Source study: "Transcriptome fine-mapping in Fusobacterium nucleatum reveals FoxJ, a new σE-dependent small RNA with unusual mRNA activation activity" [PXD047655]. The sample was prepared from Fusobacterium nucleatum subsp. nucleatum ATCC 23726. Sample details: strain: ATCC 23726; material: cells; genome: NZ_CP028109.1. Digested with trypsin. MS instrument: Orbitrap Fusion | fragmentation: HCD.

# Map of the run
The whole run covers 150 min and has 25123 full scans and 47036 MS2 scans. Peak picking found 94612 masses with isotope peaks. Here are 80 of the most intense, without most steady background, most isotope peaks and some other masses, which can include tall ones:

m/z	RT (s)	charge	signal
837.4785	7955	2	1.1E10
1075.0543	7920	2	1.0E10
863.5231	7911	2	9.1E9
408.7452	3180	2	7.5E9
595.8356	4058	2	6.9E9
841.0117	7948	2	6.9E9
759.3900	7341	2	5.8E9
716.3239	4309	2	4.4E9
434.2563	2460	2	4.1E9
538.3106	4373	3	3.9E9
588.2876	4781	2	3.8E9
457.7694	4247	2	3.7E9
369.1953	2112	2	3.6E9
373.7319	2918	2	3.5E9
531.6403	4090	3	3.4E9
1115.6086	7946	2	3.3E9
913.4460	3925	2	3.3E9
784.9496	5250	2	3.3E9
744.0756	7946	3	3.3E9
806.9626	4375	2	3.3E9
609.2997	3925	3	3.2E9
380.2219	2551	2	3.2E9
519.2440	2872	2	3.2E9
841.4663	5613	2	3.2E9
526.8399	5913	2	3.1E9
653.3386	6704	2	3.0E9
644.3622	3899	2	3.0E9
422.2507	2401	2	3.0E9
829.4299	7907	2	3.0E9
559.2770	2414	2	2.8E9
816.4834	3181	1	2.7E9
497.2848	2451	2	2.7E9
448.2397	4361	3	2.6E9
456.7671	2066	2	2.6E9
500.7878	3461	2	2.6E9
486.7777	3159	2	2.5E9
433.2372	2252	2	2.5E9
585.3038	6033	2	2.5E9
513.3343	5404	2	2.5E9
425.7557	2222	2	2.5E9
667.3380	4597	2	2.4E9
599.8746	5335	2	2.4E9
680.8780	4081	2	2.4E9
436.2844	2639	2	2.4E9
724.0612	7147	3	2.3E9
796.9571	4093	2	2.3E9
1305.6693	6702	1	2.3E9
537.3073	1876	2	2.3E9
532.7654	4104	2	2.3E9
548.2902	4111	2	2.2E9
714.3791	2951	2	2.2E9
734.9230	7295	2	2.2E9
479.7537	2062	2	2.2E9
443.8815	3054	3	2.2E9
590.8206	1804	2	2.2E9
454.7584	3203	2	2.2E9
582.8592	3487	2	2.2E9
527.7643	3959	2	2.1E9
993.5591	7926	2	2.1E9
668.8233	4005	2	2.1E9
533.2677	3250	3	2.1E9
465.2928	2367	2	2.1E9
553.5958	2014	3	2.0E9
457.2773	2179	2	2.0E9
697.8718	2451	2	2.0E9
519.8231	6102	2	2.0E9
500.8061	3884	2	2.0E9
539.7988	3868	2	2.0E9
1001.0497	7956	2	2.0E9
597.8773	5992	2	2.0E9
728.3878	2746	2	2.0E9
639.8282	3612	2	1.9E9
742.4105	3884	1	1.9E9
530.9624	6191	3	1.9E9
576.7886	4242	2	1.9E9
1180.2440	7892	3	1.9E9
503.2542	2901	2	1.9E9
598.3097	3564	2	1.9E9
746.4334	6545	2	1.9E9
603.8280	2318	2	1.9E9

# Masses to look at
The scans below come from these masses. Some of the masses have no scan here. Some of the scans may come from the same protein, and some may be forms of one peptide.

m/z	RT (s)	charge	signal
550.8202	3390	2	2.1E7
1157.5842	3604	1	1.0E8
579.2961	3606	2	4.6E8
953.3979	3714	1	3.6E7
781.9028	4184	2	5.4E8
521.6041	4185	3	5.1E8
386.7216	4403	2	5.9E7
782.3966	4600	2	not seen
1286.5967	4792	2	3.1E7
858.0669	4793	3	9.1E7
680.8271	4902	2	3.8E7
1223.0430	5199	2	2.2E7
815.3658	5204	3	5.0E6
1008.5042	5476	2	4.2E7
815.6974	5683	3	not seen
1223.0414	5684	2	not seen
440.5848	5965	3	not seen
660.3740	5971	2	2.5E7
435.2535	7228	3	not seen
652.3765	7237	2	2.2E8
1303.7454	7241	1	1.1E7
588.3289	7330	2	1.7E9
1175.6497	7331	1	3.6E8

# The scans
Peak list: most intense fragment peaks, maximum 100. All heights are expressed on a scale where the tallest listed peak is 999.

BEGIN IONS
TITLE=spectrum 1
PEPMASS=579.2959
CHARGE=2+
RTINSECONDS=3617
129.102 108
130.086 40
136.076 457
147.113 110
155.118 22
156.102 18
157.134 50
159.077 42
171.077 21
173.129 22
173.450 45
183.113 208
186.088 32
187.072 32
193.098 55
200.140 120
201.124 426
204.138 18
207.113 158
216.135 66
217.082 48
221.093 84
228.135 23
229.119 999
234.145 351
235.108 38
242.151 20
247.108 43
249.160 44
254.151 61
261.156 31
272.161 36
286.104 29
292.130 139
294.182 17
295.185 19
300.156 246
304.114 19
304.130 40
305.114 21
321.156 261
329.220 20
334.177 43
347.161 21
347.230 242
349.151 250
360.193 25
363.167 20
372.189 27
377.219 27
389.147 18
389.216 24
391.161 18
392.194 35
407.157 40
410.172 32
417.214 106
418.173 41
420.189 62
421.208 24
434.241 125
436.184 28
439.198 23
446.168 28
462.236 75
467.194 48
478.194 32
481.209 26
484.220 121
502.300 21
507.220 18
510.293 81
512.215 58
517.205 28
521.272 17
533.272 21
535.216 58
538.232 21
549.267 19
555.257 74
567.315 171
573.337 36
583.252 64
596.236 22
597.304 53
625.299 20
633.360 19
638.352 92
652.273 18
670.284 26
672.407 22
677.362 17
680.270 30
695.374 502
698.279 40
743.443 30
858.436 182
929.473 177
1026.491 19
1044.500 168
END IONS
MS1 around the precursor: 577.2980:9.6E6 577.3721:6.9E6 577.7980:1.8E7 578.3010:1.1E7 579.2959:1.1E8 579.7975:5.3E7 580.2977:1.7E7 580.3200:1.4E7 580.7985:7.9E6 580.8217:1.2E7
Call: IDAYGAGYISK
Estimated probability: 0.99
Competing matches: none in contention
Protein: Formate acetyltransferase (pflB, D5RDZ7)
Marked peaks: 129.102 = y_1-H2O; 130.086 = y_1-NH3; 136.076 = imm. Y; 147.113 = y_1; 159.077 = int. DA-CO; 186.088 = int. GAG; 187.072 = int. DA; 193.098 = int. YG-CO; 201.124 = a_2; 207.113 = int. AY-CO; 216.135 = y_2-H2O; 221.093 = int. YG; 229.119 = b_2; 234.145 = y_2; 235.108 = int. AY; 272.161 = a_3; 292.130 = int. AYG; 300.156 = b_3; 329.220 = y_3-H2O; 334.177 = int. GYI; 347.230 = y_3; 349.151 = int. YGAG; 363.167 = int. AYGA; 407.157 = int. DAYG; 421.208 = y_8-NH3²⁺; 510.293 = y_4; 567.315 = y_5; 638.352 = y_6; 677.362 = y_7-H2O; 695.374 = y_7; 858.436 = y_8; 929.473 = y_9; 1026.491 = y_10-H2O; 1044.500 = y_10

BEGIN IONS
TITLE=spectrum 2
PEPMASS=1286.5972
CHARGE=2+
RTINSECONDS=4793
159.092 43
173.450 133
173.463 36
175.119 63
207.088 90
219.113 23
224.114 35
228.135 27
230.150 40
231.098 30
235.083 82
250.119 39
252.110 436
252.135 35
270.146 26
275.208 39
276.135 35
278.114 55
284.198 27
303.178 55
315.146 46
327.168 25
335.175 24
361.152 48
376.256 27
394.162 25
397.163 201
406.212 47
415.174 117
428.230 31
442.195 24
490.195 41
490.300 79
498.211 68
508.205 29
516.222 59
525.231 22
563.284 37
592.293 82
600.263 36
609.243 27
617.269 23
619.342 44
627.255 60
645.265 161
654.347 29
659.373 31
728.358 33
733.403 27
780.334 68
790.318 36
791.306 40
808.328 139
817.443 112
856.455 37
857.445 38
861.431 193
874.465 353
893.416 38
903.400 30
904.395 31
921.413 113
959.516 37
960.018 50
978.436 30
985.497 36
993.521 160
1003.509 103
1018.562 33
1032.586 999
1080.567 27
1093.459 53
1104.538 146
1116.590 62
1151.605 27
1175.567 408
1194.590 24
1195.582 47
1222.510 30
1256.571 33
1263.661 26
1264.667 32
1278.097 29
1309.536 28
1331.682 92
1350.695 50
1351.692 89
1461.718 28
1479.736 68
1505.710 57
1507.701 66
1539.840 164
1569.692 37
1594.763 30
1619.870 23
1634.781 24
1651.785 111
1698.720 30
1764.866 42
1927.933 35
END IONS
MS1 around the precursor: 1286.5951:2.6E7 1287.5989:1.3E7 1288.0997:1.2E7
Call: HNYTEYLGDESFLEGPTENTKK
Estimated probability: 0.99
Competing matches: none in contention
Protein: Formate acetyltransferase (pflB, D5RDZ7)
Marked peaks: 224.114 = a_2; 230.150 = int. TK; 231.098 = int. TE; 235.083 = b_2-NH3; 250.119 = int. NY-CO; 252.110 = b_2; 275.208 = y_2; 278.114 = int. NY; 376.256 = y_3; 394.162 = int. YTE; 397.163 = b_3-H2O; 415.174 = b_3; 442.195 = int. PTEN; 490.300 = y_4; 498.211 = b_4-H2O; 508.205 = int. NYTE; 516.222 = b_4; 617.269 = a_5; 619.342 = y_5; 627.255 = b_5-H2O; 645.265 = b_5; 780.334 = a_6; 790.318 = b_6-H2O; 791.306 = b_6-NH3; 808.328 = b_6; 817.443 = y_7; 856.455 = y_8-H2O; 857.445 = y_8-NH3; 874.465 = y_8; 893.416 = a_7; 903.400 = b_7-H2O; 921.413 = b_7; 978.436 = b_8; 985.497 = y_9-H2O; 1003.509 = y_9; 1093.459 = b_9; 1116.590 = y_10; 1222.510 = b_10; 1263.661 = y_11; 1264.667 = y_11 13C; 1309.536 = b_11; 1350.695 = y_12; 1461.718 = y_13-H2O; 1479.736 = y_13; 1569.692 = b_13; 1594.763 = y_14; 1651.785 = y_15; 1698.720 = b_14; 1764.866 = y_16; 1927.933 = y_17

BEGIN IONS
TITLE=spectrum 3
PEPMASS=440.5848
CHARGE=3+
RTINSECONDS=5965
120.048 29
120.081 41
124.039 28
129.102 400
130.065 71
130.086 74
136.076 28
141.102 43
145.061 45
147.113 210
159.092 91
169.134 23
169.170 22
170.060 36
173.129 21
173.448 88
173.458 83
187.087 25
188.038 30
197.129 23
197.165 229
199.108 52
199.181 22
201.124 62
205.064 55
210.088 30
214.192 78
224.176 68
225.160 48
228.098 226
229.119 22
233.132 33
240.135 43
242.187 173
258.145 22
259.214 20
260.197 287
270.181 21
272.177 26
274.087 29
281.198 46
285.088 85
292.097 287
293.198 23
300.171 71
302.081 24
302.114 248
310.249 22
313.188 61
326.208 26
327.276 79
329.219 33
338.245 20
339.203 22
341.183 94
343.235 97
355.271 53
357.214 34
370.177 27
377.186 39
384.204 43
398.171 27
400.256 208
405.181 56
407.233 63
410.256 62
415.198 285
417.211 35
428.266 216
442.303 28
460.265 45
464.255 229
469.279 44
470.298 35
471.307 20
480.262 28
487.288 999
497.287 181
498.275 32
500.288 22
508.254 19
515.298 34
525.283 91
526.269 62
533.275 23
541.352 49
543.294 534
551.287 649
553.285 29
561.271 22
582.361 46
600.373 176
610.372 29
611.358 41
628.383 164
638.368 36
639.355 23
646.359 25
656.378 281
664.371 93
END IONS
Call: KLWDILSGM(+15.99)LK
Estimated probability: 0.99
Competing matches: none in contention
Protein: Formate acetyltransferase (pflB, D5RDZ7)
Marked peaks: 129.102 = y_1-H2O; 130.086 = y_1-NH3; 147.113 = y_1; 159.092 = imm. W; 214.192 = a_2; 224.176 = b_2-H2O; 225.160 = b_2-NH3; 240.135 = int. LSG-H2O; 242.187 = b_2; 258.145 = int. LSG; 260.197 = y_2; 274.087 = int. SGM(+15.99)-H2O; 292.097 = int. SGM(+15.99); 343.235 = y_3-CH4SO; 400.256 = y_4-CH4SO; 405.181 = int. LSGM(+15.99); 407.233 = y_3; 410.256 = b_3-H2O; 415.198 = int. LWD; 428.266 = b_3; 464.255 = y_4; 487.288 = y_5-CH4SO; 515.298 = a_4; 525.283 = b_4-H2O; 526.269 = b_4-NH3; 533.275 = y_5-H2O; 543.294 = b_4; 551.287 = y_5; 600.373 = y_6-CH4SO; 628.383 = a_5; 638.368 = b_5-H2O; 639.355 = b_5-NH3; 646.359 = y_6-H2O; 656.378 = b_5; 664.371 = y_6

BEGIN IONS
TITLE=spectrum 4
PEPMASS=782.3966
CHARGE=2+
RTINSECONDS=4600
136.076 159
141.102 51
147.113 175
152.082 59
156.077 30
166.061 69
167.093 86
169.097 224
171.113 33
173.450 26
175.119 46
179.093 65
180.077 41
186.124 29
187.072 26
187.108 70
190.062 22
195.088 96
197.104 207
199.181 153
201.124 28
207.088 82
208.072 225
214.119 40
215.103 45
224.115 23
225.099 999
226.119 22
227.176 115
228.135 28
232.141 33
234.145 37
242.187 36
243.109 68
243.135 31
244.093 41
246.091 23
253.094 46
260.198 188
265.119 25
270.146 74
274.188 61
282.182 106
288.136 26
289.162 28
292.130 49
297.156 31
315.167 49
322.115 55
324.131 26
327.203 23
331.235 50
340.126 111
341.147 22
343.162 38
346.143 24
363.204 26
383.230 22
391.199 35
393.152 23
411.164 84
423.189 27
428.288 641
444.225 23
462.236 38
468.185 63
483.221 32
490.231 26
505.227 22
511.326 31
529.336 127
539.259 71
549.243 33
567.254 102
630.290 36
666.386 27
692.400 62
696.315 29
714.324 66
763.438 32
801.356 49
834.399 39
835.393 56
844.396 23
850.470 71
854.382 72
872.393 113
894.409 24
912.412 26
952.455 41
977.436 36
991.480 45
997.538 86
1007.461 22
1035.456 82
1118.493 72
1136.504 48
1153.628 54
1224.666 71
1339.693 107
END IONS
Call: SHN(+0.98)AGVFSAYTPAIK
Estimated probability: 0.99
Competing matches: none in contention
Protein: Formate acetyltransferase (pflB, D5RDZ7)
Marked peaks: 136.076 = imm. Y; 141.102 = int. PA-CO; 147.113 = y_1; 169.097 = int. PA; 187.072 = int. N(+0.98)A; 197.104 = a_2; 207.088 = b_2-H2O; 225.099 = b_2; 228.135 = int. AGV; 242.187 = y_2-H2O; 244.093 = int. N(+0.98)AG; 253.094 = int. HN(+0.98); 260.198 = y_2; 265.119 = int. YT; 270.146 = int. TPA; 282.182 = int. PAI; 322.115 = b_3-H2O; 324.131 = int. HN(+0.98)A; 331.235 = y_3; 340.126 = b_3; 343.162 = int. N(+0.98)AGV; 383.230 = int. TPAI; 391.199 = int. GVFS; 393.152 = b_4-H2O; 411.164 = b_4; 423.189 = int. SAYT; 428.288 = y_4; 468.185 = b_5; 511.326 = y_5-H2O; 529.336 = y_5; 539.259 = a_6; 549.243 = b_6-H2O; 567.254 = b_6; 692.400 = y_6; 696.315 = b_7-H2O; 714.324 = b_7; 763.438 = y_7; 801.356 = b_8; 844.396 = a_9; 850.470 = y_8; 854.382 = b_9-H2O; 872.393 = b_9; 997.538 = y_9; 1007.461 = a_10; 1035.456 = b_10; 1118.493 = b_11-H2O; 1136.504 = b_11; 1153.628 = y_11; 1224.666 = y_12; 1339.693 = y_13

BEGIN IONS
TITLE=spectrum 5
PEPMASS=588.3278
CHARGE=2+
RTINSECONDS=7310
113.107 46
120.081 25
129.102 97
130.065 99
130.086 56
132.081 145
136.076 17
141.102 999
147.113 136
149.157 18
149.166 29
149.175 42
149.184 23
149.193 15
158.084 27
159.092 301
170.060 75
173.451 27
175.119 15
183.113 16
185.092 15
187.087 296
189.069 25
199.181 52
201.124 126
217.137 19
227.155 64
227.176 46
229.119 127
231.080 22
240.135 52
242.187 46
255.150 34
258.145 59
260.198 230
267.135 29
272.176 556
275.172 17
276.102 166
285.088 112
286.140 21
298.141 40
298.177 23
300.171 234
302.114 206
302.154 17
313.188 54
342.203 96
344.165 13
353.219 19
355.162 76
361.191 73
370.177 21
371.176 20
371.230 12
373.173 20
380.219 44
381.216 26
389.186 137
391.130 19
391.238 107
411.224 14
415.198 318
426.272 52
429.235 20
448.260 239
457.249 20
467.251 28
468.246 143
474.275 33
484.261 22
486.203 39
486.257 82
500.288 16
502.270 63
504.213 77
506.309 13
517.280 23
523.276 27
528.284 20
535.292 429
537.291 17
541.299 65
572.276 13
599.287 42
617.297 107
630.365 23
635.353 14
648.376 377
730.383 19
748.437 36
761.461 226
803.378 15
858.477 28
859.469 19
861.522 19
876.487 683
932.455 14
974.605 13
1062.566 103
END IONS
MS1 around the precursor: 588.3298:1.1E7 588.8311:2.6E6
Call: LWDILSGMLK
Estimated probability: 0.99
Competing matches: none in contention
Protein: Formate acetyltransferase (pflB, D5RDZ7)
Marked peaks: 129.102 = y_1-H2O; 130.086 = y_1-NH3; 147.113 = y_1; 159.092 = imm. W; 183.113 = int. LS-H2O; 189.069 = int. GM; 199.181 = int. IL-CO; 201.124 = int. LS; 227.176 = int. IL; 229.119 = int. DI; 240.135 = int. LSG-H2O; 242.187 = y_2-H2O; 258.145 = int. LSG; 260.198 = y_2; 272.176 = a_2; 276.102 = int. SGM; 300.171 = b_2; 302.114 = int. WD; 302.154 = int. GML; 342.203 = int. DIL; 371.230 = int. ILSG; 389.186 = int. LSGM; 391.238 = y_3; 415.198 = b_3; 429.235 = int. DILS; 448.260 = y_4; 500.288 = a_4; 517.280 = y_5-H2O; 523.276 = y_9-NH3²⁺; 528.284 = b_4; 535.292 = y_5; 630.365 = y_6-H2O; 648.376 = y_6; 761.461 = y_7; 858.477 = y_8-H2O; 859.469 = y_8-NH3; 876.487 = y_8; 1062.566 = y_9

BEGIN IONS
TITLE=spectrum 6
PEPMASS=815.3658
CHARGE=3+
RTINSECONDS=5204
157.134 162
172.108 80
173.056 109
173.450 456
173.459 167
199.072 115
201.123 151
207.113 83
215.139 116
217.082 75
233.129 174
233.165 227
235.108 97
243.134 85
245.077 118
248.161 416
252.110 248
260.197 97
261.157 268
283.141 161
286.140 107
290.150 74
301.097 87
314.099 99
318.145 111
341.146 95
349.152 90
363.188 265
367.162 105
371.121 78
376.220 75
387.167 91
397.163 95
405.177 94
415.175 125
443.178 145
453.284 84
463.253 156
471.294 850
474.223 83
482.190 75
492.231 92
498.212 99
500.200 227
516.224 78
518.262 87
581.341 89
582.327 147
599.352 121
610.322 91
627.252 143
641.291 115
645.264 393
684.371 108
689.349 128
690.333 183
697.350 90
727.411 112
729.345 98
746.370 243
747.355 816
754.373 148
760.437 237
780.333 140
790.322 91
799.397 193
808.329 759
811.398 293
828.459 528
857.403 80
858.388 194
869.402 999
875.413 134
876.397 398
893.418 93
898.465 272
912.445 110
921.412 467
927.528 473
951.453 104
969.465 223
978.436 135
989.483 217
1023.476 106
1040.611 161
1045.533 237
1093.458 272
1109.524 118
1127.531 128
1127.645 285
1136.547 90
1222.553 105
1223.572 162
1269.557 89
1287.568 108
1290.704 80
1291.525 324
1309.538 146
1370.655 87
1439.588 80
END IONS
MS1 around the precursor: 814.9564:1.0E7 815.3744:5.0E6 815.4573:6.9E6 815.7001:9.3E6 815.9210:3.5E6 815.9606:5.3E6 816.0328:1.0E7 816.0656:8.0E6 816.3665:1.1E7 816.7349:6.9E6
Against scan 2, the neutral mass is about 128.10 Da lighter. The peaks in common include scan 2's b_3, b_4, b_5, b_6, b_7, b_8, b_9 and b_11. Moved by the same mass: scan 2's y_7 to 689.349 (y_6 here), y_8 to 746.370 (y_7 here), y_9 to 875.413 (y_8 here).
Call: HNYTEYLGDESFLEGPTENTK
Estimated probability: 0.98
Competing matches: none in contention
Protein: Formate acetyltransferase (pflB, D5RDZ7)
Marked peaks: 248.161 = y_2; 252.110 = b_2; 286.140 = int. LGD; 397.163 = b_3-H2O; 415.175 = b_3; 474.223 = y_4-NH3; 498.212 = b_4-H2O; 516.224 = b_4; 627.252 = b_5-H2O; 645.264 = b_5; 689.349 = y_6; 729.345 = y_7-NH3; 746.370 = y_7; 780.333 = a_6; 790.322 = b_6-H2O; 808.329 = b_6; 857.403 = y_8-H2O; 858.388 = y_8-NH3; 875.413 = y_8; 893.418 = a_7; 921.412 = b_7; 978.436 = b_8; 1093.458 = b_9; 1222.553 = precursor²⁺; 1291.525 = b_11-H2O; 1309.538 = b_11; 1439.588 = b_12-NH3
Probable second peptide in the scan: AIGPYSLVTQQPLGGK/2 at m/z 814.96, with 261.157 = y_3; 471.294 = y_5; 599.352 = y_6; 727.411 = y_7; 828.459 = y_8; 927.528 = y_9; 1040.611 = y_10; 1127.645 = y_11; 1290.704 = y_12

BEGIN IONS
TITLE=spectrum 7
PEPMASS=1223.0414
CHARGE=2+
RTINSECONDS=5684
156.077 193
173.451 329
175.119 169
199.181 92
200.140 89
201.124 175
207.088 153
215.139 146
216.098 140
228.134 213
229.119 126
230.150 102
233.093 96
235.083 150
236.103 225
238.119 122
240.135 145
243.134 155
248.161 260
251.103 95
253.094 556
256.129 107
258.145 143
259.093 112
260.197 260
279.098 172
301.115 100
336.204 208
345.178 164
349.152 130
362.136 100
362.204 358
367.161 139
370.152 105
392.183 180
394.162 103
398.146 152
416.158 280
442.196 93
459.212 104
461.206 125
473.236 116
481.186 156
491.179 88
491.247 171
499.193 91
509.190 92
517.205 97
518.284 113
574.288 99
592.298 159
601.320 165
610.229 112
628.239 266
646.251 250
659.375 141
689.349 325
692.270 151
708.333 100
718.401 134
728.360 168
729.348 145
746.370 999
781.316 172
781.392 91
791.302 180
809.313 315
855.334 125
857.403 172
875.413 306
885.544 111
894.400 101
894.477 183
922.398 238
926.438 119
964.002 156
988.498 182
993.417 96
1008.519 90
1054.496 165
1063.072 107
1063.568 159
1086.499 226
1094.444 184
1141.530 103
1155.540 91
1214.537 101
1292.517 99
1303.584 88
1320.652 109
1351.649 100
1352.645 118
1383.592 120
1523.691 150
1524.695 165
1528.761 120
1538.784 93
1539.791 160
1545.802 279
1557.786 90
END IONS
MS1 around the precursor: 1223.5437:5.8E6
Compared with scan 6, the neutral mass is about 0.99 Da heavier. Shared peaks include scan 6's y_2, y_6, y_7 and y_8. Moved by the same mass: scan 6's b_3 to 416.158, b_4 to 517.205, b_5 to 646.251, b_6 to 809.313, b_7 to 922.398.
Call: HN(+0.98)YTEYLGDESFLEGPTENTK
Estimated probability: 0.98
Competing matches: none in contention
Protein: Formate acetyltransferase (pflB, D5RDZ7)
Marked peaks: 215.139 = int. LE-CO; 216.098 = int. NT; 230.150 = y_2-H2O; 235.083 = b_2-H2O; 238.119 = int. GPT-H2O; 243.134 = int. LE; 248.161 = y_2; 251.103 = int. N(+0.98)Y-CO; 253.094 = b_2; 256.129 = int. GPT; 279.098 = int. N(+0.98)Y; 345.178 = y_3-NH3; 362.204 = y_3; 394.162 = int. YTE; 398.146 = b_3-H2O; 416.158 = b_3; 442.196 = int. PTEN; 473.236 = y_4-H2O; 491.247 = y_4; 499.193 = b_4-H2O; 509.190 = int. N(+0.98)YTE; 517.205 = b_4; 574.288 = y_5-H2O; 592.298 = y_5; 628.239 = b_5-H2O; 646.251 = b_5; 689.349 = y_6; 728.360 = y_7-H2O; 729.348 = y_7-NH3; 746.370 = y_7; 781.316 = a_6; 791.302 = b_6-H2O; 809.313 = b_6; 857.403 = y_8-H2O; 875.413 = y_8; 894.400 = a_7; 922.398 = b_7; 988.498 = y_9; 1094.444 = b_9; 1214.537 = precursor-NH3²⁺; 1292.517 = b_11-H2O; 1351.649 = y_12; 1352.645 = y_12 13C; 1523.691 = y_14; 1524.695 = y_14 13C

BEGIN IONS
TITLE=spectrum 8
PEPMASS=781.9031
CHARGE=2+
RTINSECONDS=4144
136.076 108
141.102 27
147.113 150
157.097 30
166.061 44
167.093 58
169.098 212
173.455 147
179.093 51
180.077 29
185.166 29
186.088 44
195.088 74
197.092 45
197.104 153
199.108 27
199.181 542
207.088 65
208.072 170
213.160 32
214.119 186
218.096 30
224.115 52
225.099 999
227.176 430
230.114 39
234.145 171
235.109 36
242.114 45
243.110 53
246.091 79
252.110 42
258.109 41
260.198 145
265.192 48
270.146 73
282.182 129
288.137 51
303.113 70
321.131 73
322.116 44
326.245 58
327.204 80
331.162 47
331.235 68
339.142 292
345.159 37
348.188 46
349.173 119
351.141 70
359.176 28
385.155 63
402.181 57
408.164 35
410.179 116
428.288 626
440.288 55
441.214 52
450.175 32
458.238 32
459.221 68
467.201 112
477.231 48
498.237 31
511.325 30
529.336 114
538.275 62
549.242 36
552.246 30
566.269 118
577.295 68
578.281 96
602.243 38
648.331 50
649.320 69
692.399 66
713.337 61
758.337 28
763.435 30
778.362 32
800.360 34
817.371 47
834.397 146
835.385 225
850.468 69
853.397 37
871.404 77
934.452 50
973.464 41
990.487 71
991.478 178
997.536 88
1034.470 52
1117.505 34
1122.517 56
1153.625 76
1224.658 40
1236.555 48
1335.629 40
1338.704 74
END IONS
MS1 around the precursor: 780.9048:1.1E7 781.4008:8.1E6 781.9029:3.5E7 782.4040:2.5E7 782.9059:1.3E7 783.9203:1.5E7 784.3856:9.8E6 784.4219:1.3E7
Relative to scan 4, the neutral mass is about 0.99 Da lighter. Recurring here: scan 4's y_4, y_5, y_6, y_7, y_8, y_9, y_11 and y_12. Shifted by that mass: scan 4's b_3 to 339.142, b_4 to 410.179, b_5 to 467.201, b_6 to 566.269, b_7 to 713.337.
Call: SHNAGVFSAYTPAIK
Estimated probability: 0.99
Competing matches: none in contention
Protein: Formate acetyltransferase (pflB, D5RDZ7)
Marked peaks: 136.076 = imm. Y; 141.102 = int. PA-CO; 147.113 = y_1; 157.097 = int. GV; 169.098 = int. PA; 186.088 = int. NA; 197.104 = a_2; 199.108 = int. TP; 207.088 = b_2-H2O; 224.115 = int. HN-CO; 225.099 = b_2; 235.109 = int. FS; 243.110 = int. NAG; 252.110 = int. HN; 260.198 = y_2; 270.146 = int. TPA; 282.182 = int. PAI; 321.131 = b_3-H2O; 322.116 = b_3-NH3; 331.235 = y_3; 339.142 = b_3; 410.179 = b_4; 428.288 = y_4; 450.175 = b_5-NH3; 467.201 = b_5; 511.325 = y_5-H2O; 529.336 = y_5; 538.275 = a_6; 549.242 = b_6-NH3; 566.269 = b_6; 692.399 = y_6; 713.337 = b_7; 763.435 = y_7; 850.468 = y_8; 853.397 = b_9-H2O; 871.404 = b_9; 997.536 = y_9; 1034.470 = b_10; 1117.505 = b_11-H2O; 1153.625 = y_11; 1224.658 = y_12; 1338.704 = y_13
Probable second peptide in the scan: IIVNMGVGEATQNSK/2 at m/z 780.91, with 227.176 = b_2; 234.145 = y_2; 326.245 = b_3; 348.188 = y_3; 440.288 = b_4; 577.295 = y_5; 648.331 = y_6; 834.397 = y_8; 990.487 = y_10

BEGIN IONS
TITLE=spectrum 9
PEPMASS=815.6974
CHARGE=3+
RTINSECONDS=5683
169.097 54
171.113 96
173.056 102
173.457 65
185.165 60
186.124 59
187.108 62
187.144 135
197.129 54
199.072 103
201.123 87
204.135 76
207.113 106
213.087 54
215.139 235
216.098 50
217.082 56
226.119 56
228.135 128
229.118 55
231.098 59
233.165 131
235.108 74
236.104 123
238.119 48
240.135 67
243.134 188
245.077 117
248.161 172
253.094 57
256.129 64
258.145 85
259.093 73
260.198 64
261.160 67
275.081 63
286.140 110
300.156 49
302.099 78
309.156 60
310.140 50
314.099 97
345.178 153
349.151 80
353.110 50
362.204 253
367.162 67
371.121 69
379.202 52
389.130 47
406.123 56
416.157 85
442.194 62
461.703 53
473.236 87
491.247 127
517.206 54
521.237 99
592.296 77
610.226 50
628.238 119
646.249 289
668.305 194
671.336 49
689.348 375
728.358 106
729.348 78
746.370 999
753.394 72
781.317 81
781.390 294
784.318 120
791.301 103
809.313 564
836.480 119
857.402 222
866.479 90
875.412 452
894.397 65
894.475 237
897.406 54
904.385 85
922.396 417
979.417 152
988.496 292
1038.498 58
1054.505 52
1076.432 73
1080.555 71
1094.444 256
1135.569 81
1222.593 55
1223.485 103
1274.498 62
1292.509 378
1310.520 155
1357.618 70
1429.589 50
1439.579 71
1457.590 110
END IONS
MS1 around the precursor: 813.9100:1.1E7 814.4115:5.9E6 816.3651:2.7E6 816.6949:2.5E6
Same neutral mass as scan 7, in a different charge state and at about the same time. Shared peaks include scan 7's y_2, y_3, y_4, y_5, y_6, y_7, y_8 and y_9.
Call: HN(+0.98)YTEYLGDESFLEGPTENTK
Estimated probability: 0.98
Competing matches: none in contention
Protein: Formate acetyltransferase (pflB, D5RDZ7)
Marked peaks: 171.113 = int. LG; 173.056 = int. GD; 199.072 = int. ES-H2O; 207.113 = int. SF-CO; 213.087 = int. TE-H2O; 215.139 = int. LE-CO; 216.098 = int. NT; 217.082 = int. ES; 231.098 = int. TE; 233.165 = int. FL-CO; 235.108 = int. SF; 238.119 = int. GPT-H2O; 243.134 = int. LE; 245.077 = int. DE; 248.161 = y_2; 253.094 = b_2; 256.129 = int. GPT; 261.160 = int. FL; 286.140 = int. LGD; 300.156 = int. LEG; 302.099 = int. GDE; 345.178 = y_6²⁺; 362.204 = y_3; 389.130 = int. GDES; 416.157 = b_3; 442.194 = int. PTEN; 461.703 = b_7²⁺; 473.236 = y_4-H2O; 491.247 = y_4; 517.206 = b_4; 592.296 = y_5; 628.238 = b_5-H2O; 646.249 = b_5; 671.336 = y_6-H2O; 689.348 = y_6; 728.358 = y_7-H2O; 729.348 = y_7-NH3; 746.370 = y_7; 781.317 = a_6; 791.301 = b_6-H2O; 809.313 = b_6; 857.402 = y_8-H2O; 875.412 = y_8; 894.397 = a_7; 904.385 = b_7-H2O; 922.396 = b_7; 979.417 = b_8; 988.496 = y_9; 1076.432 = b_9-H2O; 1094.444 = b_9; 1135.569 = y_10; 1222.593 = y_11; 1223.485 = b_10; 1292.509 = b_11-H2O; 1310.520 = b_11; 1429.589 = a_12; 1439.579 = b_12-H2O; 1457.590 = b_12

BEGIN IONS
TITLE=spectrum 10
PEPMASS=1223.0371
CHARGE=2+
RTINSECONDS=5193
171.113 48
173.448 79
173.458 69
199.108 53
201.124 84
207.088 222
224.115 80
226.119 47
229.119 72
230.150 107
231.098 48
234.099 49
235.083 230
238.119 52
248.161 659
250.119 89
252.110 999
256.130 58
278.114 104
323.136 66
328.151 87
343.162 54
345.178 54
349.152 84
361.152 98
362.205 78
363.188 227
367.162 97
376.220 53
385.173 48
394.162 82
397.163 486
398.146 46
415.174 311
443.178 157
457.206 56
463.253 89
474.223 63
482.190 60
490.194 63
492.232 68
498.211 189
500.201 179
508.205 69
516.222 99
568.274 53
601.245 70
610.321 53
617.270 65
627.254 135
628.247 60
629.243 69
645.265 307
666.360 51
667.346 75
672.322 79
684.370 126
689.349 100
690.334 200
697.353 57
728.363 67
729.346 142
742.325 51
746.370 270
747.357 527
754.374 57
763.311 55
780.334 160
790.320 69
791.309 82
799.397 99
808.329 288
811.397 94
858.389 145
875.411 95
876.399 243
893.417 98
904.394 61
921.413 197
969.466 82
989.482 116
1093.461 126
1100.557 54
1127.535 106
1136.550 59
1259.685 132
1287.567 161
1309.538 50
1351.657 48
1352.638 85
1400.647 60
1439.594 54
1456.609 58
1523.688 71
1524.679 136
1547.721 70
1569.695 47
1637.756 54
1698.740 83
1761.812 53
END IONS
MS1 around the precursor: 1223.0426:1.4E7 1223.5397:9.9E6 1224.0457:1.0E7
Relative to scan 6, the neutral mass is about 0.98 Da heavier. The peaks in common include that scan's b_3, b_4, b_5, b_6, b_7, b_9, b_11 and y_2. Shifted by that mass: that scan's y_6 to 690.334, y_7 to 747.357, y_8 to 876.399.
Call: HNYTEYLGDESFLEGPTEN(+0.98)TK
Estimated probability: 0.99
Competing matches: none in contention
Protein: Formate acetyltransferase (pflB, D5RDZ7)
Marked peaks: 171.113 = int. LG; 199.108 = int. PT; 224.115 = a_2; 230.150 = y_2-H2O; 231.098 = int. TE; 234.099 = b_2-H2O; 235.083 = b_2-NH3; 238.119 = int. GPT-H2O; 248.161 = y_2; 250.119 = int. NY-CO; 252.110 = b_2; 256.130 = int. GPT; 278.114 = int. NY; 328.151 = int. PTE; 345.178 = y_3-H2O; 363.188 = y_3; 385.173 = int. EGPT; 394.162 = int. YTE; 397.163 = b_3-H2O; 398.146 = b_3-NH3; 415.174 = b_3; 443.178 = int. PTEN(+0.98); 474.223 = y_4-H2O; 492.232 = y_4; 498.211 = b_4-H2O; 508.205 = int. NYTE; 516.222 = b_4; 617.270 = a_5; 627.254 = b_5-H2O; 645.265 = b_5; 672.322 = y_6-H2O; 690.334 = y_6; 729.346 = y_7-H2O; 747.357 = y_7; 780.334 = a_6; 790.320 = b_6-H2O; 791.309 = b_6-NH3; 808.329 = b_6; 858.389 = y_8-H2O; 876.399 = y_8; 893.417 = a_7; 904.394 = b_7-NH3; 921.413 = b_7; 989.482 = y_9; 1093.461 = b_9; 1136.550 = y_10; 1309.538 = b_11; 1352.638 = y_12; 1456.609 = b_12; 1524.679 = y_14; 1569.695 = b_13; 1637.756 = y_15; 1698.740 = b_14

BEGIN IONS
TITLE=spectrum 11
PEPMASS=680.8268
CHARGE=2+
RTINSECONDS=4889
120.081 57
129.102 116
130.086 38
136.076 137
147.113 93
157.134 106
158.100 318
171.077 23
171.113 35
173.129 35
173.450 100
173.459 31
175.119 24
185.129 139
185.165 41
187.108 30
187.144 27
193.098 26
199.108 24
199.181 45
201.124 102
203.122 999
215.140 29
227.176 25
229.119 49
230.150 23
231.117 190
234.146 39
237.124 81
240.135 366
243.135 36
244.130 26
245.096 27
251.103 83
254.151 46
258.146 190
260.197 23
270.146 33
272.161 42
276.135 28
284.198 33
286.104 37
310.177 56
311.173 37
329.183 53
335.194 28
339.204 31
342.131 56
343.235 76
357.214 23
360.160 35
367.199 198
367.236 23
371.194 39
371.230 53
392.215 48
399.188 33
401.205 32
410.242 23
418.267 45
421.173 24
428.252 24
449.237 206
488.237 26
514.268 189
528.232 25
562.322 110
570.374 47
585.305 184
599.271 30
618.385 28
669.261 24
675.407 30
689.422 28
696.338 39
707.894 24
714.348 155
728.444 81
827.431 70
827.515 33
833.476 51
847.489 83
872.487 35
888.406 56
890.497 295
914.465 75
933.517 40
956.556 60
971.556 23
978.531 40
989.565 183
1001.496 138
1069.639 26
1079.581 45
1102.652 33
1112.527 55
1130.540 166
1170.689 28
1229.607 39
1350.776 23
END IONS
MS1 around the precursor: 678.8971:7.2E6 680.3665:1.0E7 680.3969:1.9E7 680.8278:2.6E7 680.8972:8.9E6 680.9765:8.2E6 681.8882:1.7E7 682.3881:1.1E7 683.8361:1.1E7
Call: MVESSLEAFGYK
Estimated probability: 0.99
Competing matches: none in contention
Protein: Formate acetyltransferase (pflB, D5RDZ7)
Marked peaks: 120.081 = imm. F; 129.102 = y_1-H2O; 130.086 = y_1-NH3; 136.076 = imm. Y; 147.113 = y_1; 203.122 = a_2; 231.117 = b_2; 276.135 = int. AFG; 310.177 = y_2; 360.160 = b_3; 367.199 = y_3; 401.205 = int. SLEA; 514.268 = y_4; 585.305 = y_5; 696.338 = y_6-H2O; 714.348 = y_6; 827.431 = y_7; 914.465 = y_8; 1001.496 = y_9; 1112.527 = y_10-H2O; 1130.540 = y_10; 1229.607 = y_11

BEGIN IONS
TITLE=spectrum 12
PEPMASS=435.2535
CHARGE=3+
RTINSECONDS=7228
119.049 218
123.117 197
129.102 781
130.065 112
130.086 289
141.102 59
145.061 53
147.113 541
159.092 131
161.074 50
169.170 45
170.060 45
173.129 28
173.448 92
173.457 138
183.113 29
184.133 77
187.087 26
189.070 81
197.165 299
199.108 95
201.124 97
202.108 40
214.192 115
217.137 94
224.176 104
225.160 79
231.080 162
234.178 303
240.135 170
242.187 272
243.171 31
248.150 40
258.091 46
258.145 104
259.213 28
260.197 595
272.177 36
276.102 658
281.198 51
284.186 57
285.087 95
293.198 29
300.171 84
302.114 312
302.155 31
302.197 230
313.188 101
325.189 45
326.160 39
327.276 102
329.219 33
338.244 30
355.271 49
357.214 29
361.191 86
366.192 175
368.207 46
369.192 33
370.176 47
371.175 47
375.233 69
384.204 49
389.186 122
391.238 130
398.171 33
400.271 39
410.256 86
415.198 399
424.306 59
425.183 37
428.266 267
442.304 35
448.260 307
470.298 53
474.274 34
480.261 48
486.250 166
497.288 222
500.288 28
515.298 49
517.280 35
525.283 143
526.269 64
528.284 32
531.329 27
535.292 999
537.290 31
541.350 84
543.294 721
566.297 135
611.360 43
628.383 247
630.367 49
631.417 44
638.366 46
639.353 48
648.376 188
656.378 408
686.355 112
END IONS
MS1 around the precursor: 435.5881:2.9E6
Against scan 3, this peptide measures about 15.99 Da lighter. Shared peaks include scan 3's b_2, b_3, b_4, b_5, y_1 and y_2. Shifted by that mass: scan 3's y_3 to 391.238, y_4 to 448.260, y_5 to 535.292, y_6 to 648.376.
Call: KLWDILSGMLK
Estimated probability: 0.99
Competing matches: none in contention
Protein: Formate acetyltransferase (pflB, D5RDZ7)
Marked peaks: 129.102 = y_1-H2O; 130.086 = y_1-NH3; 145.061 = int. SG; 147.113 = y_1; 159.092 = imm. W; 161.074 = int. GM-CO; 173.129 = int. LS-CO; 183.113 = int. LS-H2O; 189.070 = int. GM; 201.124 = int. LS; 214.192 = a_2; 224.176 = b_2-H2O; 225.160 = b_2-NH3; 240.135 = int. LSG-H2O; 242.187 = b_2; 243.171 = y_2-NH3; 258.091 = int. SGM-H2O; 258.145 = int. LSG; 260.197 = y_2; 272.177 = int. LW-CO; 276.102 = int. SGM; 300.171 = int. LW; 302.114 = int. WD; 302.155 = int. GML; 389.186 = int. LSGM; 391.238 = y_3; 400.271 = a_3; 410.256 = b_3-H2O; 415.198 = int. LWD; 428.266 = b_3; 448.260 = y_4; 515.298 = a_4; 517.280 = y_5-H2O; 525.283 = b_4-H2O; 526.269 = b_4-NH3; 528.284 = int. LWDI; 535.292 = y_5; 543.294 = b_4; 628.383 = a_5; 630.367 = y_6-H2O; 638.366 = b_5-H2O; 639.353 = b_5-NH3; 648.376 = y_6; 656.378 = b_5

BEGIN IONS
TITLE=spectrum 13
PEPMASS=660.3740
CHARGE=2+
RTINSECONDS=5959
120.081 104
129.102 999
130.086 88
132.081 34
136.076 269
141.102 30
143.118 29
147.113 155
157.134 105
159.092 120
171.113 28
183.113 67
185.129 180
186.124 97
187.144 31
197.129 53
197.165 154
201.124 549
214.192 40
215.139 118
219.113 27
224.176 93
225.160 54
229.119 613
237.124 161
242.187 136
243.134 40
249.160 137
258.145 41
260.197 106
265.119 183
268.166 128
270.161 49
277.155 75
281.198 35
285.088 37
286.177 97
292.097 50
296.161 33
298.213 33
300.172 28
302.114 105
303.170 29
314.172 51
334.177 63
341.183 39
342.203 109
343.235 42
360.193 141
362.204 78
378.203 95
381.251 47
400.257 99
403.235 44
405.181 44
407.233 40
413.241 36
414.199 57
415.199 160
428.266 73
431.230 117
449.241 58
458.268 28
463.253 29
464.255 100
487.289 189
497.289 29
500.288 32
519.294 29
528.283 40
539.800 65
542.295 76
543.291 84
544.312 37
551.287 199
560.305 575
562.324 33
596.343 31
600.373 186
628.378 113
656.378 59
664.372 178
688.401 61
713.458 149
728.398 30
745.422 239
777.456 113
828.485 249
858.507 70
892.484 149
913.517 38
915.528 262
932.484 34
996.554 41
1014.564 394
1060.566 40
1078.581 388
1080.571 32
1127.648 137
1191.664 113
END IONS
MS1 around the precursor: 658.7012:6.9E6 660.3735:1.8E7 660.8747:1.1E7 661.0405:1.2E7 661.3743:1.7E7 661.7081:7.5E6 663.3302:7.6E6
Same neutral mass as scan 3, at another charge and at about the same time. The peaks in common include scan 3's b_4, b_5, y_1, y_2, y_3, y_4, y_5 and y_6.
Call: KLWDILSGM(+15.99)LK
Estimated probability: 0.99
Competing matches: none in contention
Protein: Formate acetyltransferase (pflB, D5RDZ7)
Marked peaks: 129.102 = y_1-H2O; 130.086 = y_1-NH3; 147.113 = y_1; 159.092 = imm. W; 214.192 = a_2; 224.176 = b_2-H2O; 225.160 = b_2-NH3; 242.187 = b_2; 258.145 = int. LSG; 260.197 = y_2; 292.097 = int. SGM(+15.99); 343.235 = y_3-CH4SO; 400.257 = y_4-CH4SO; 405.181 = int. LSGM(+15.99); 407.233 = y_3; 415.199 = int. LWD; 428.266 = b_3; 464.255 = y_4; 487.289 = y_5-CH4SO; 528.283 = int. LWDI; 543.291 = b_4; 551.287 = y_5; 600.373 = y_6-CH4SO; 628.378 = precursor-CH4SO²⁺; 656.378 = b_5; 664.372 = y_6; 713.458 = y_7-CH4SO; 777.456 = y_7; 828.485 = y_8-CH4SO; 892.484 = y_8; 913.517 = b_8; 996.554 = b_9-CH4SO; 1014.564 = y_9-CH4SO; 1127.648 = y_10-CH4SO
Probable second peptide in the scan: VEIALTYIYGIGKPTSQK/3 at m/z 661.04, with 229.119 = b_2; 342.203 = b_3; 362.204 = y_3; 413.241 = b_4; 463.253 = y_4; 560.305 = y_5; 688.401 = y_6; 745.422 = y_7; 858.507 = y_8; 915.528 = y_9

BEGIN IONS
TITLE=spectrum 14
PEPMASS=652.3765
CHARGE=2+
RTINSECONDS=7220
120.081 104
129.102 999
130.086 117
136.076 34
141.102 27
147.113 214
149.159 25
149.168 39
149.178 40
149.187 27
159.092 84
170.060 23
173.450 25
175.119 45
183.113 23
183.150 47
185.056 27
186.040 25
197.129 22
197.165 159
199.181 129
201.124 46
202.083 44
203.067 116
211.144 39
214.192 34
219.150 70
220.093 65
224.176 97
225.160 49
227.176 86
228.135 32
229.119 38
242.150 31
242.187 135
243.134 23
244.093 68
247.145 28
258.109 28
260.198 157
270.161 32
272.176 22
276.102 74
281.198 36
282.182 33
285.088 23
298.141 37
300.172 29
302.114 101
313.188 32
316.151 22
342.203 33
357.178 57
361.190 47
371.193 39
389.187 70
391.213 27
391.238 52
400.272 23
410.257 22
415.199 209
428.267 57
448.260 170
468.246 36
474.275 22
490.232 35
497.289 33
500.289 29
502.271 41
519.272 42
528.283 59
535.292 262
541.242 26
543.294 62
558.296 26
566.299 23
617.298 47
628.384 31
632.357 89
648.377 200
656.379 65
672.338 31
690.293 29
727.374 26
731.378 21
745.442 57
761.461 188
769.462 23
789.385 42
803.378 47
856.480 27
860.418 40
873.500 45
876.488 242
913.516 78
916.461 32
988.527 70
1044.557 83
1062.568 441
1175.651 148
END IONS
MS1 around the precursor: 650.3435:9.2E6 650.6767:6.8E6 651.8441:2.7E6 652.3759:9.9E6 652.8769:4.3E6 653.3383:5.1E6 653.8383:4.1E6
Same neutral mass as scan 12, at another charge and at about the same time. Shared peaks include scan 12's b_4, b_5, y_1, y_2, y_3, y_4, y_5 and y_6.
Call: KLWDILSGMLK
Estimated probability: 0.99
Competing matches: none in contention
Protein: Formate acetyltransferase (pflB, D5RDZ7)
Marked peaks: 129.102 = y_1-H2O; 130.086 = y_1-NH3; 147.113 = y_1; 159.092 = imm. W; 183.113 = int. LS-H2O; 199.181 = int. IL-CO; 201.124 = int. LS; 214.192 = a_2; 224.176 = b_2-H2O; 225.160 = b_2-NH3; 227.176 = int. IL; 229.119 = int. DI; 242.187 = b_2; 260.198 = y_2; 272.176 = int. LW-CO; 276.102 = int. SGM; 300.172 = int. LW; 302.114 = int. WD; 342.203 = int. DIL; 389.187 = int. LSGM; 391.238 = y_3; 400.272 = a_3; 410.257 = b_3-H2O; 415.199 = int. LWD; 428.267 = b_3; 448.260 = y_4; 528.283 = int. LWDI; 535.292 = y_5; 543.294 = b_4; 628.384 = a_5; 648.377 = y_6; 656.379 = b_5; 761.461 = y_7; 769.462 = b_6; 876.488 = y_8; 913.516 = b_8; 1044.557 = b_9; 1062.568 = y_9; 1175.651 = y_10

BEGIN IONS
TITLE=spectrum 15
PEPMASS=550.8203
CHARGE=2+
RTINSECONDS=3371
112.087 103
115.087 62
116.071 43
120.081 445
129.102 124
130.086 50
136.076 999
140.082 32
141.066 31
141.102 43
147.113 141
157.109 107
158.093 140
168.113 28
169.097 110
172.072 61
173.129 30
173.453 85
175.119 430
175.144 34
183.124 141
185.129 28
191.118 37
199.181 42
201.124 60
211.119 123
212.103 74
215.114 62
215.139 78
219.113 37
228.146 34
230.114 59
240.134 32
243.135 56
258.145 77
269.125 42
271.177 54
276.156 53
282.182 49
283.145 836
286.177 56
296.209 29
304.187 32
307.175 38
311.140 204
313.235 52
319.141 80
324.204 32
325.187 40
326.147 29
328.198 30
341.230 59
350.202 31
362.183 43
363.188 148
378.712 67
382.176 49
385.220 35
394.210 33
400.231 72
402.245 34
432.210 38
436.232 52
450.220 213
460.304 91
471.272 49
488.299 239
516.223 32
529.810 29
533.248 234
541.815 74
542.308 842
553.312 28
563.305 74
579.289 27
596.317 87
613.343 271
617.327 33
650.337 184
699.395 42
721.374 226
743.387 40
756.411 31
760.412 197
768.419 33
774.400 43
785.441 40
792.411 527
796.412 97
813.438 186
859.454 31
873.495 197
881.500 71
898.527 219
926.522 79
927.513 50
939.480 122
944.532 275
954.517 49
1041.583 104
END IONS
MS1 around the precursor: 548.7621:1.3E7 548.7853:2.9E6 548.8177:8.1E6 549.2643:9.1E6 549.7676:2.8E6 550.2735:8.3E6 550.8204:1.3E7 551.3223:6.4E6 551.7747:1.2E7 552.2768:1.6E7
Call: RAIFPNGGLR
Estimated probability: 0.99
Competing matches: none in contention
Protein: Formate acetyltransferase (pflB, D5RDZ7)
Marked peaks: 112.087 = imm. R-NH3; 120.081 = imm. F; 157.109 = y_1-H2O; 158.093 = y_1-NH3; 175.119 = y_1; 211.119 = b_2-NH3; 228.146 = b_2; 269.125 = int. PNG; 271.177 = y_2-NH3; 307.175 = y_6²⁺; 313.235 = a_3; 324.204 = b_3-NH3; 326.147 = int. PNGG; 328.198 = y_3-NH3; 341.230 = b_3; 350.202 = b_6²⁺; 378.712 = b_7²⁺; 385.220 = y_4-NH3; 402.245 = y_4; 460.304 = a_4; 471.272 = b_4-NH3; 488.299 = b_4; 541.815 = precursor-H2O²⁺; 542.308 = precursor-NH3²⁺; 596.317 = y_6-NH3; 613.343 = y_6; 699.395 = b_6; 743.387 = y_7-NH3; 756.411 = b_7; 760.412 = y_7; 785.441 = a_8; 796.412 = b_8-NH3; 813.438 = b_8; 873.495 = y_8; 898.527 = a_9; 926.522 = b_9; 927.513 = y_9-NH3; 944.532 = y_9
Probable second peptide in the scan: YFAASLSSEK/2 at m/z 551.77, with 147.113 = y_1; 276.156 = y_2; 311.140 = b_2; 363.188 = y_3; 382.176 = b_3; 450.220 = y_4; 563.305 = y_5; 650.337 = y_6; 721.374 = y_7; 792.411 = y_8; 939.480 = y_9

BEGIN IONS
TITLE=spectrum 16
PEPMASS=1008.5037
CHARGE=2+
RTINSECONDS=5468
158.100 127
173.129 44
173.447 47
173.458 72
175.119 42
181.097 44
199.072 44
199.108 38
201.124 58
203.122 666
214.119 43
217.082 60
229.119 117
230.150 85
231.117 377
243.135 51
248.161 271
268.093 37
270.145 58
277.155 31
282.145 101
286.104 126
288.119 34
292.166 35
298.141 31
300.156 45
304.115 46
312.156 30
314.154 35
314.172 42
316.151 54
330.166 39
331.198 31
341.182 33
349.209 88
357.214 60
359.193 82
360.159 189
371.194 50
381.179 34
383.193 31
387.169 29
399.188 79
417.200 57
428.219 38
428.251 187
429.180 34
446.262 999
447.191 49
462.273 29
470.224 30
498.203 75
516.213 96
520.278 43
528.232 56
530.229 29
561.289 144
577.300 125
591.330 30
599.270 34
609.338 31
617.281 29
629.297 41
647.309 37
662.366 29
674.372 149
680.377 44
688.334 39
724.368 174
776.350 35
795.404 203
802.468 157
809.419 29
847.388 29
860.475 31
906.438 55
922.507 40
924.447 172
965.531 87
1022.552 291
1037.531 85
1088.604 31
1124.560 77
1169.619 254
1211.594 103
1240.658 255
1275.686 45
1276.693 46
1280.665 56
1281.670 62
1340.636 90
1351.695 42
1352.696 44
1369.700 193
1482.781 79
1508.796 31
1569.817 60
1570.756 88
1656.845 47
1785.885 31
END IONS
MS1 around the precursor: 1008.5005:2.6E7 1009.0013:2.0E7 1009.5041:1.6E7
Against scan 11, the neutral mass is about 655.35 Da heavier. Shared peaks include that scan's b_2 and b_3. Shifted by that mass: that scan's y_1 to 802.468 (y_7 here), y_2 to 965.531 (y_8 here), y_3 to 1022.552 (y_9 here), y_4 to 1169.619 (y_10 here), y_5 to 1240.658 (y_11 here).
Call: MVESSLEAFGYKLDPTTK
Estimated probability: 0.99
Competing matches: none in contention
Protein: Formate acetyltransferase (pflB, D5RDZ7)
Marked peaks: 173.129 = int. SL-CO; 181.097 = int. PT-H2O; 199.072 = int. ES-H2O; 199.108 = int. PT; 201.124 = int. SL; 203.122 = a_2; 217.082 = int. ES; 229.119 = int. VE; 230.150 = y_2-H2O; 231.117 = b_2; 243.135 = int. LE; 248.161 = y_2; 282.145 = int. PTT-H2O; 286.104 = int. ESS-H2O; 292.166 = int. YK; 298.141 = int. VES-H2O; 300.156 = int. PTT; 304.115 = int. ESS; 312.156 = int. SLE-H2O; 314.172 = int. LEA; 316.151 = int. VES; 330.166 = int. SLE; 331.198 = y_3-H2O; 349.209 = y_3; 357.214 = int. KLD; 360.159 = b_3; 417.200 = int. ESSL; 428.251 = y_4-H2O; 429.180 = b_4-H2O; 446.262 = y_4; 447.191 = b_4; 462.273 = int. GYKL; 516.213 = b_5-H2O; 520.278 = int. YKLD; 561.289 = y_5; 629.297 = b_6-H2O; 647.309 = b_6; 674.372 = y_6; 776.350 = b_7; 802.468 = y_7; 847.388 = b_8; 965.531 = y_8; 1022.552 = y_9; 1169.619 = y_10; 1240.658 = y_11; 1351.695 = y_12-H2O; 1352.696 = y_12-H2O 13C; 1369.700 = y_12; 1482.781 = y_13; 1569.817 = y_14; 1570.756 = b_14; 1656.845 = y_15; 1785.885 = y_16

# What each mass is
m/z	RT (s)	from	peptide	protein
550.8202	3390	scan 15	RAIFPNGGLR	pflB
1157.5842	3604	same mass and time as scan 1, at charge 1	IDAYGAGYISK	pflB
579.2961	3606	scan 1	IDAYGAGYISK	pflB
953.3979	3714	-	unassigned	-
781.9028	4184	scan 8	SHNAGVFSAYTPAIK	pflB
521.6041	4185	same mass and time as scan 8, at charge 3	SHNAGVFSAYTPAIK	pflB
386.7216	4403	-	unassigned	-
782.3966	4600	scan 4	SHN(+0.98)AGVFSAYTPAIK	pflB
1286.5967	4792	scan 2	HNYTEYLGDESFLEGPTENTKK	pflB
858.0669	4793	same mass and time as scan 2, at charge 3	HNYTEYLGDESFLEGPTENTKK	pflB
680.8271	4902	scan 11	MVESSLEAFGYK	pflB
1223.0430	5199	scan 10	HNYTEYLGDESFLEGPTEN(+0.98)TK	pflB
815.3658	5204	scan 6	HNYTEYLGDESFLEGPTENTK	pflB
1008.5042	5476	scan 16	MVESSLEAFGYKLDPTTK	pflB
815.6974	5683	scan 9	HN(+0.98)YTEYLGDESFLEGPTENTK	pflB
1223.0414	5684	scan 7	HN(+0.98)YTEYLGDESFLEGPTENTK	pflB
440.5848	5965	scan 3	KLWDILSGM(+15.99)LK	pflB
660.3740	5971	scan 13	KLWDILSGM(+15.99)LK	pflB
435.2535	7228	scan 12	KLWDILSGMLK	pflB
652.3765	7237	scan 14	KLWDILSGMLK	pflB
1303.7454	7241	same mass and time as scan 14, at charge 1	KLWDILSGMLK	pflB
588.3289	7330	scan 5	LWDILSGMLK	pflB
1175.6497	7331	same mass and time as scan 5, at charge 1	LWDILSGMLK	pflB

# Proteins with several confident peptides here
- Scans 1, 2, 3, 4, 5, 6, 7, 8, 9, 10, 11, 12, 13, 14, 15 and 16: 9 peptides of Formate acetyltransferase (pflB, D5RDZ7). These scans cover residues 24-55, 73-83, 99-126 and 135-149 of its 743 residues.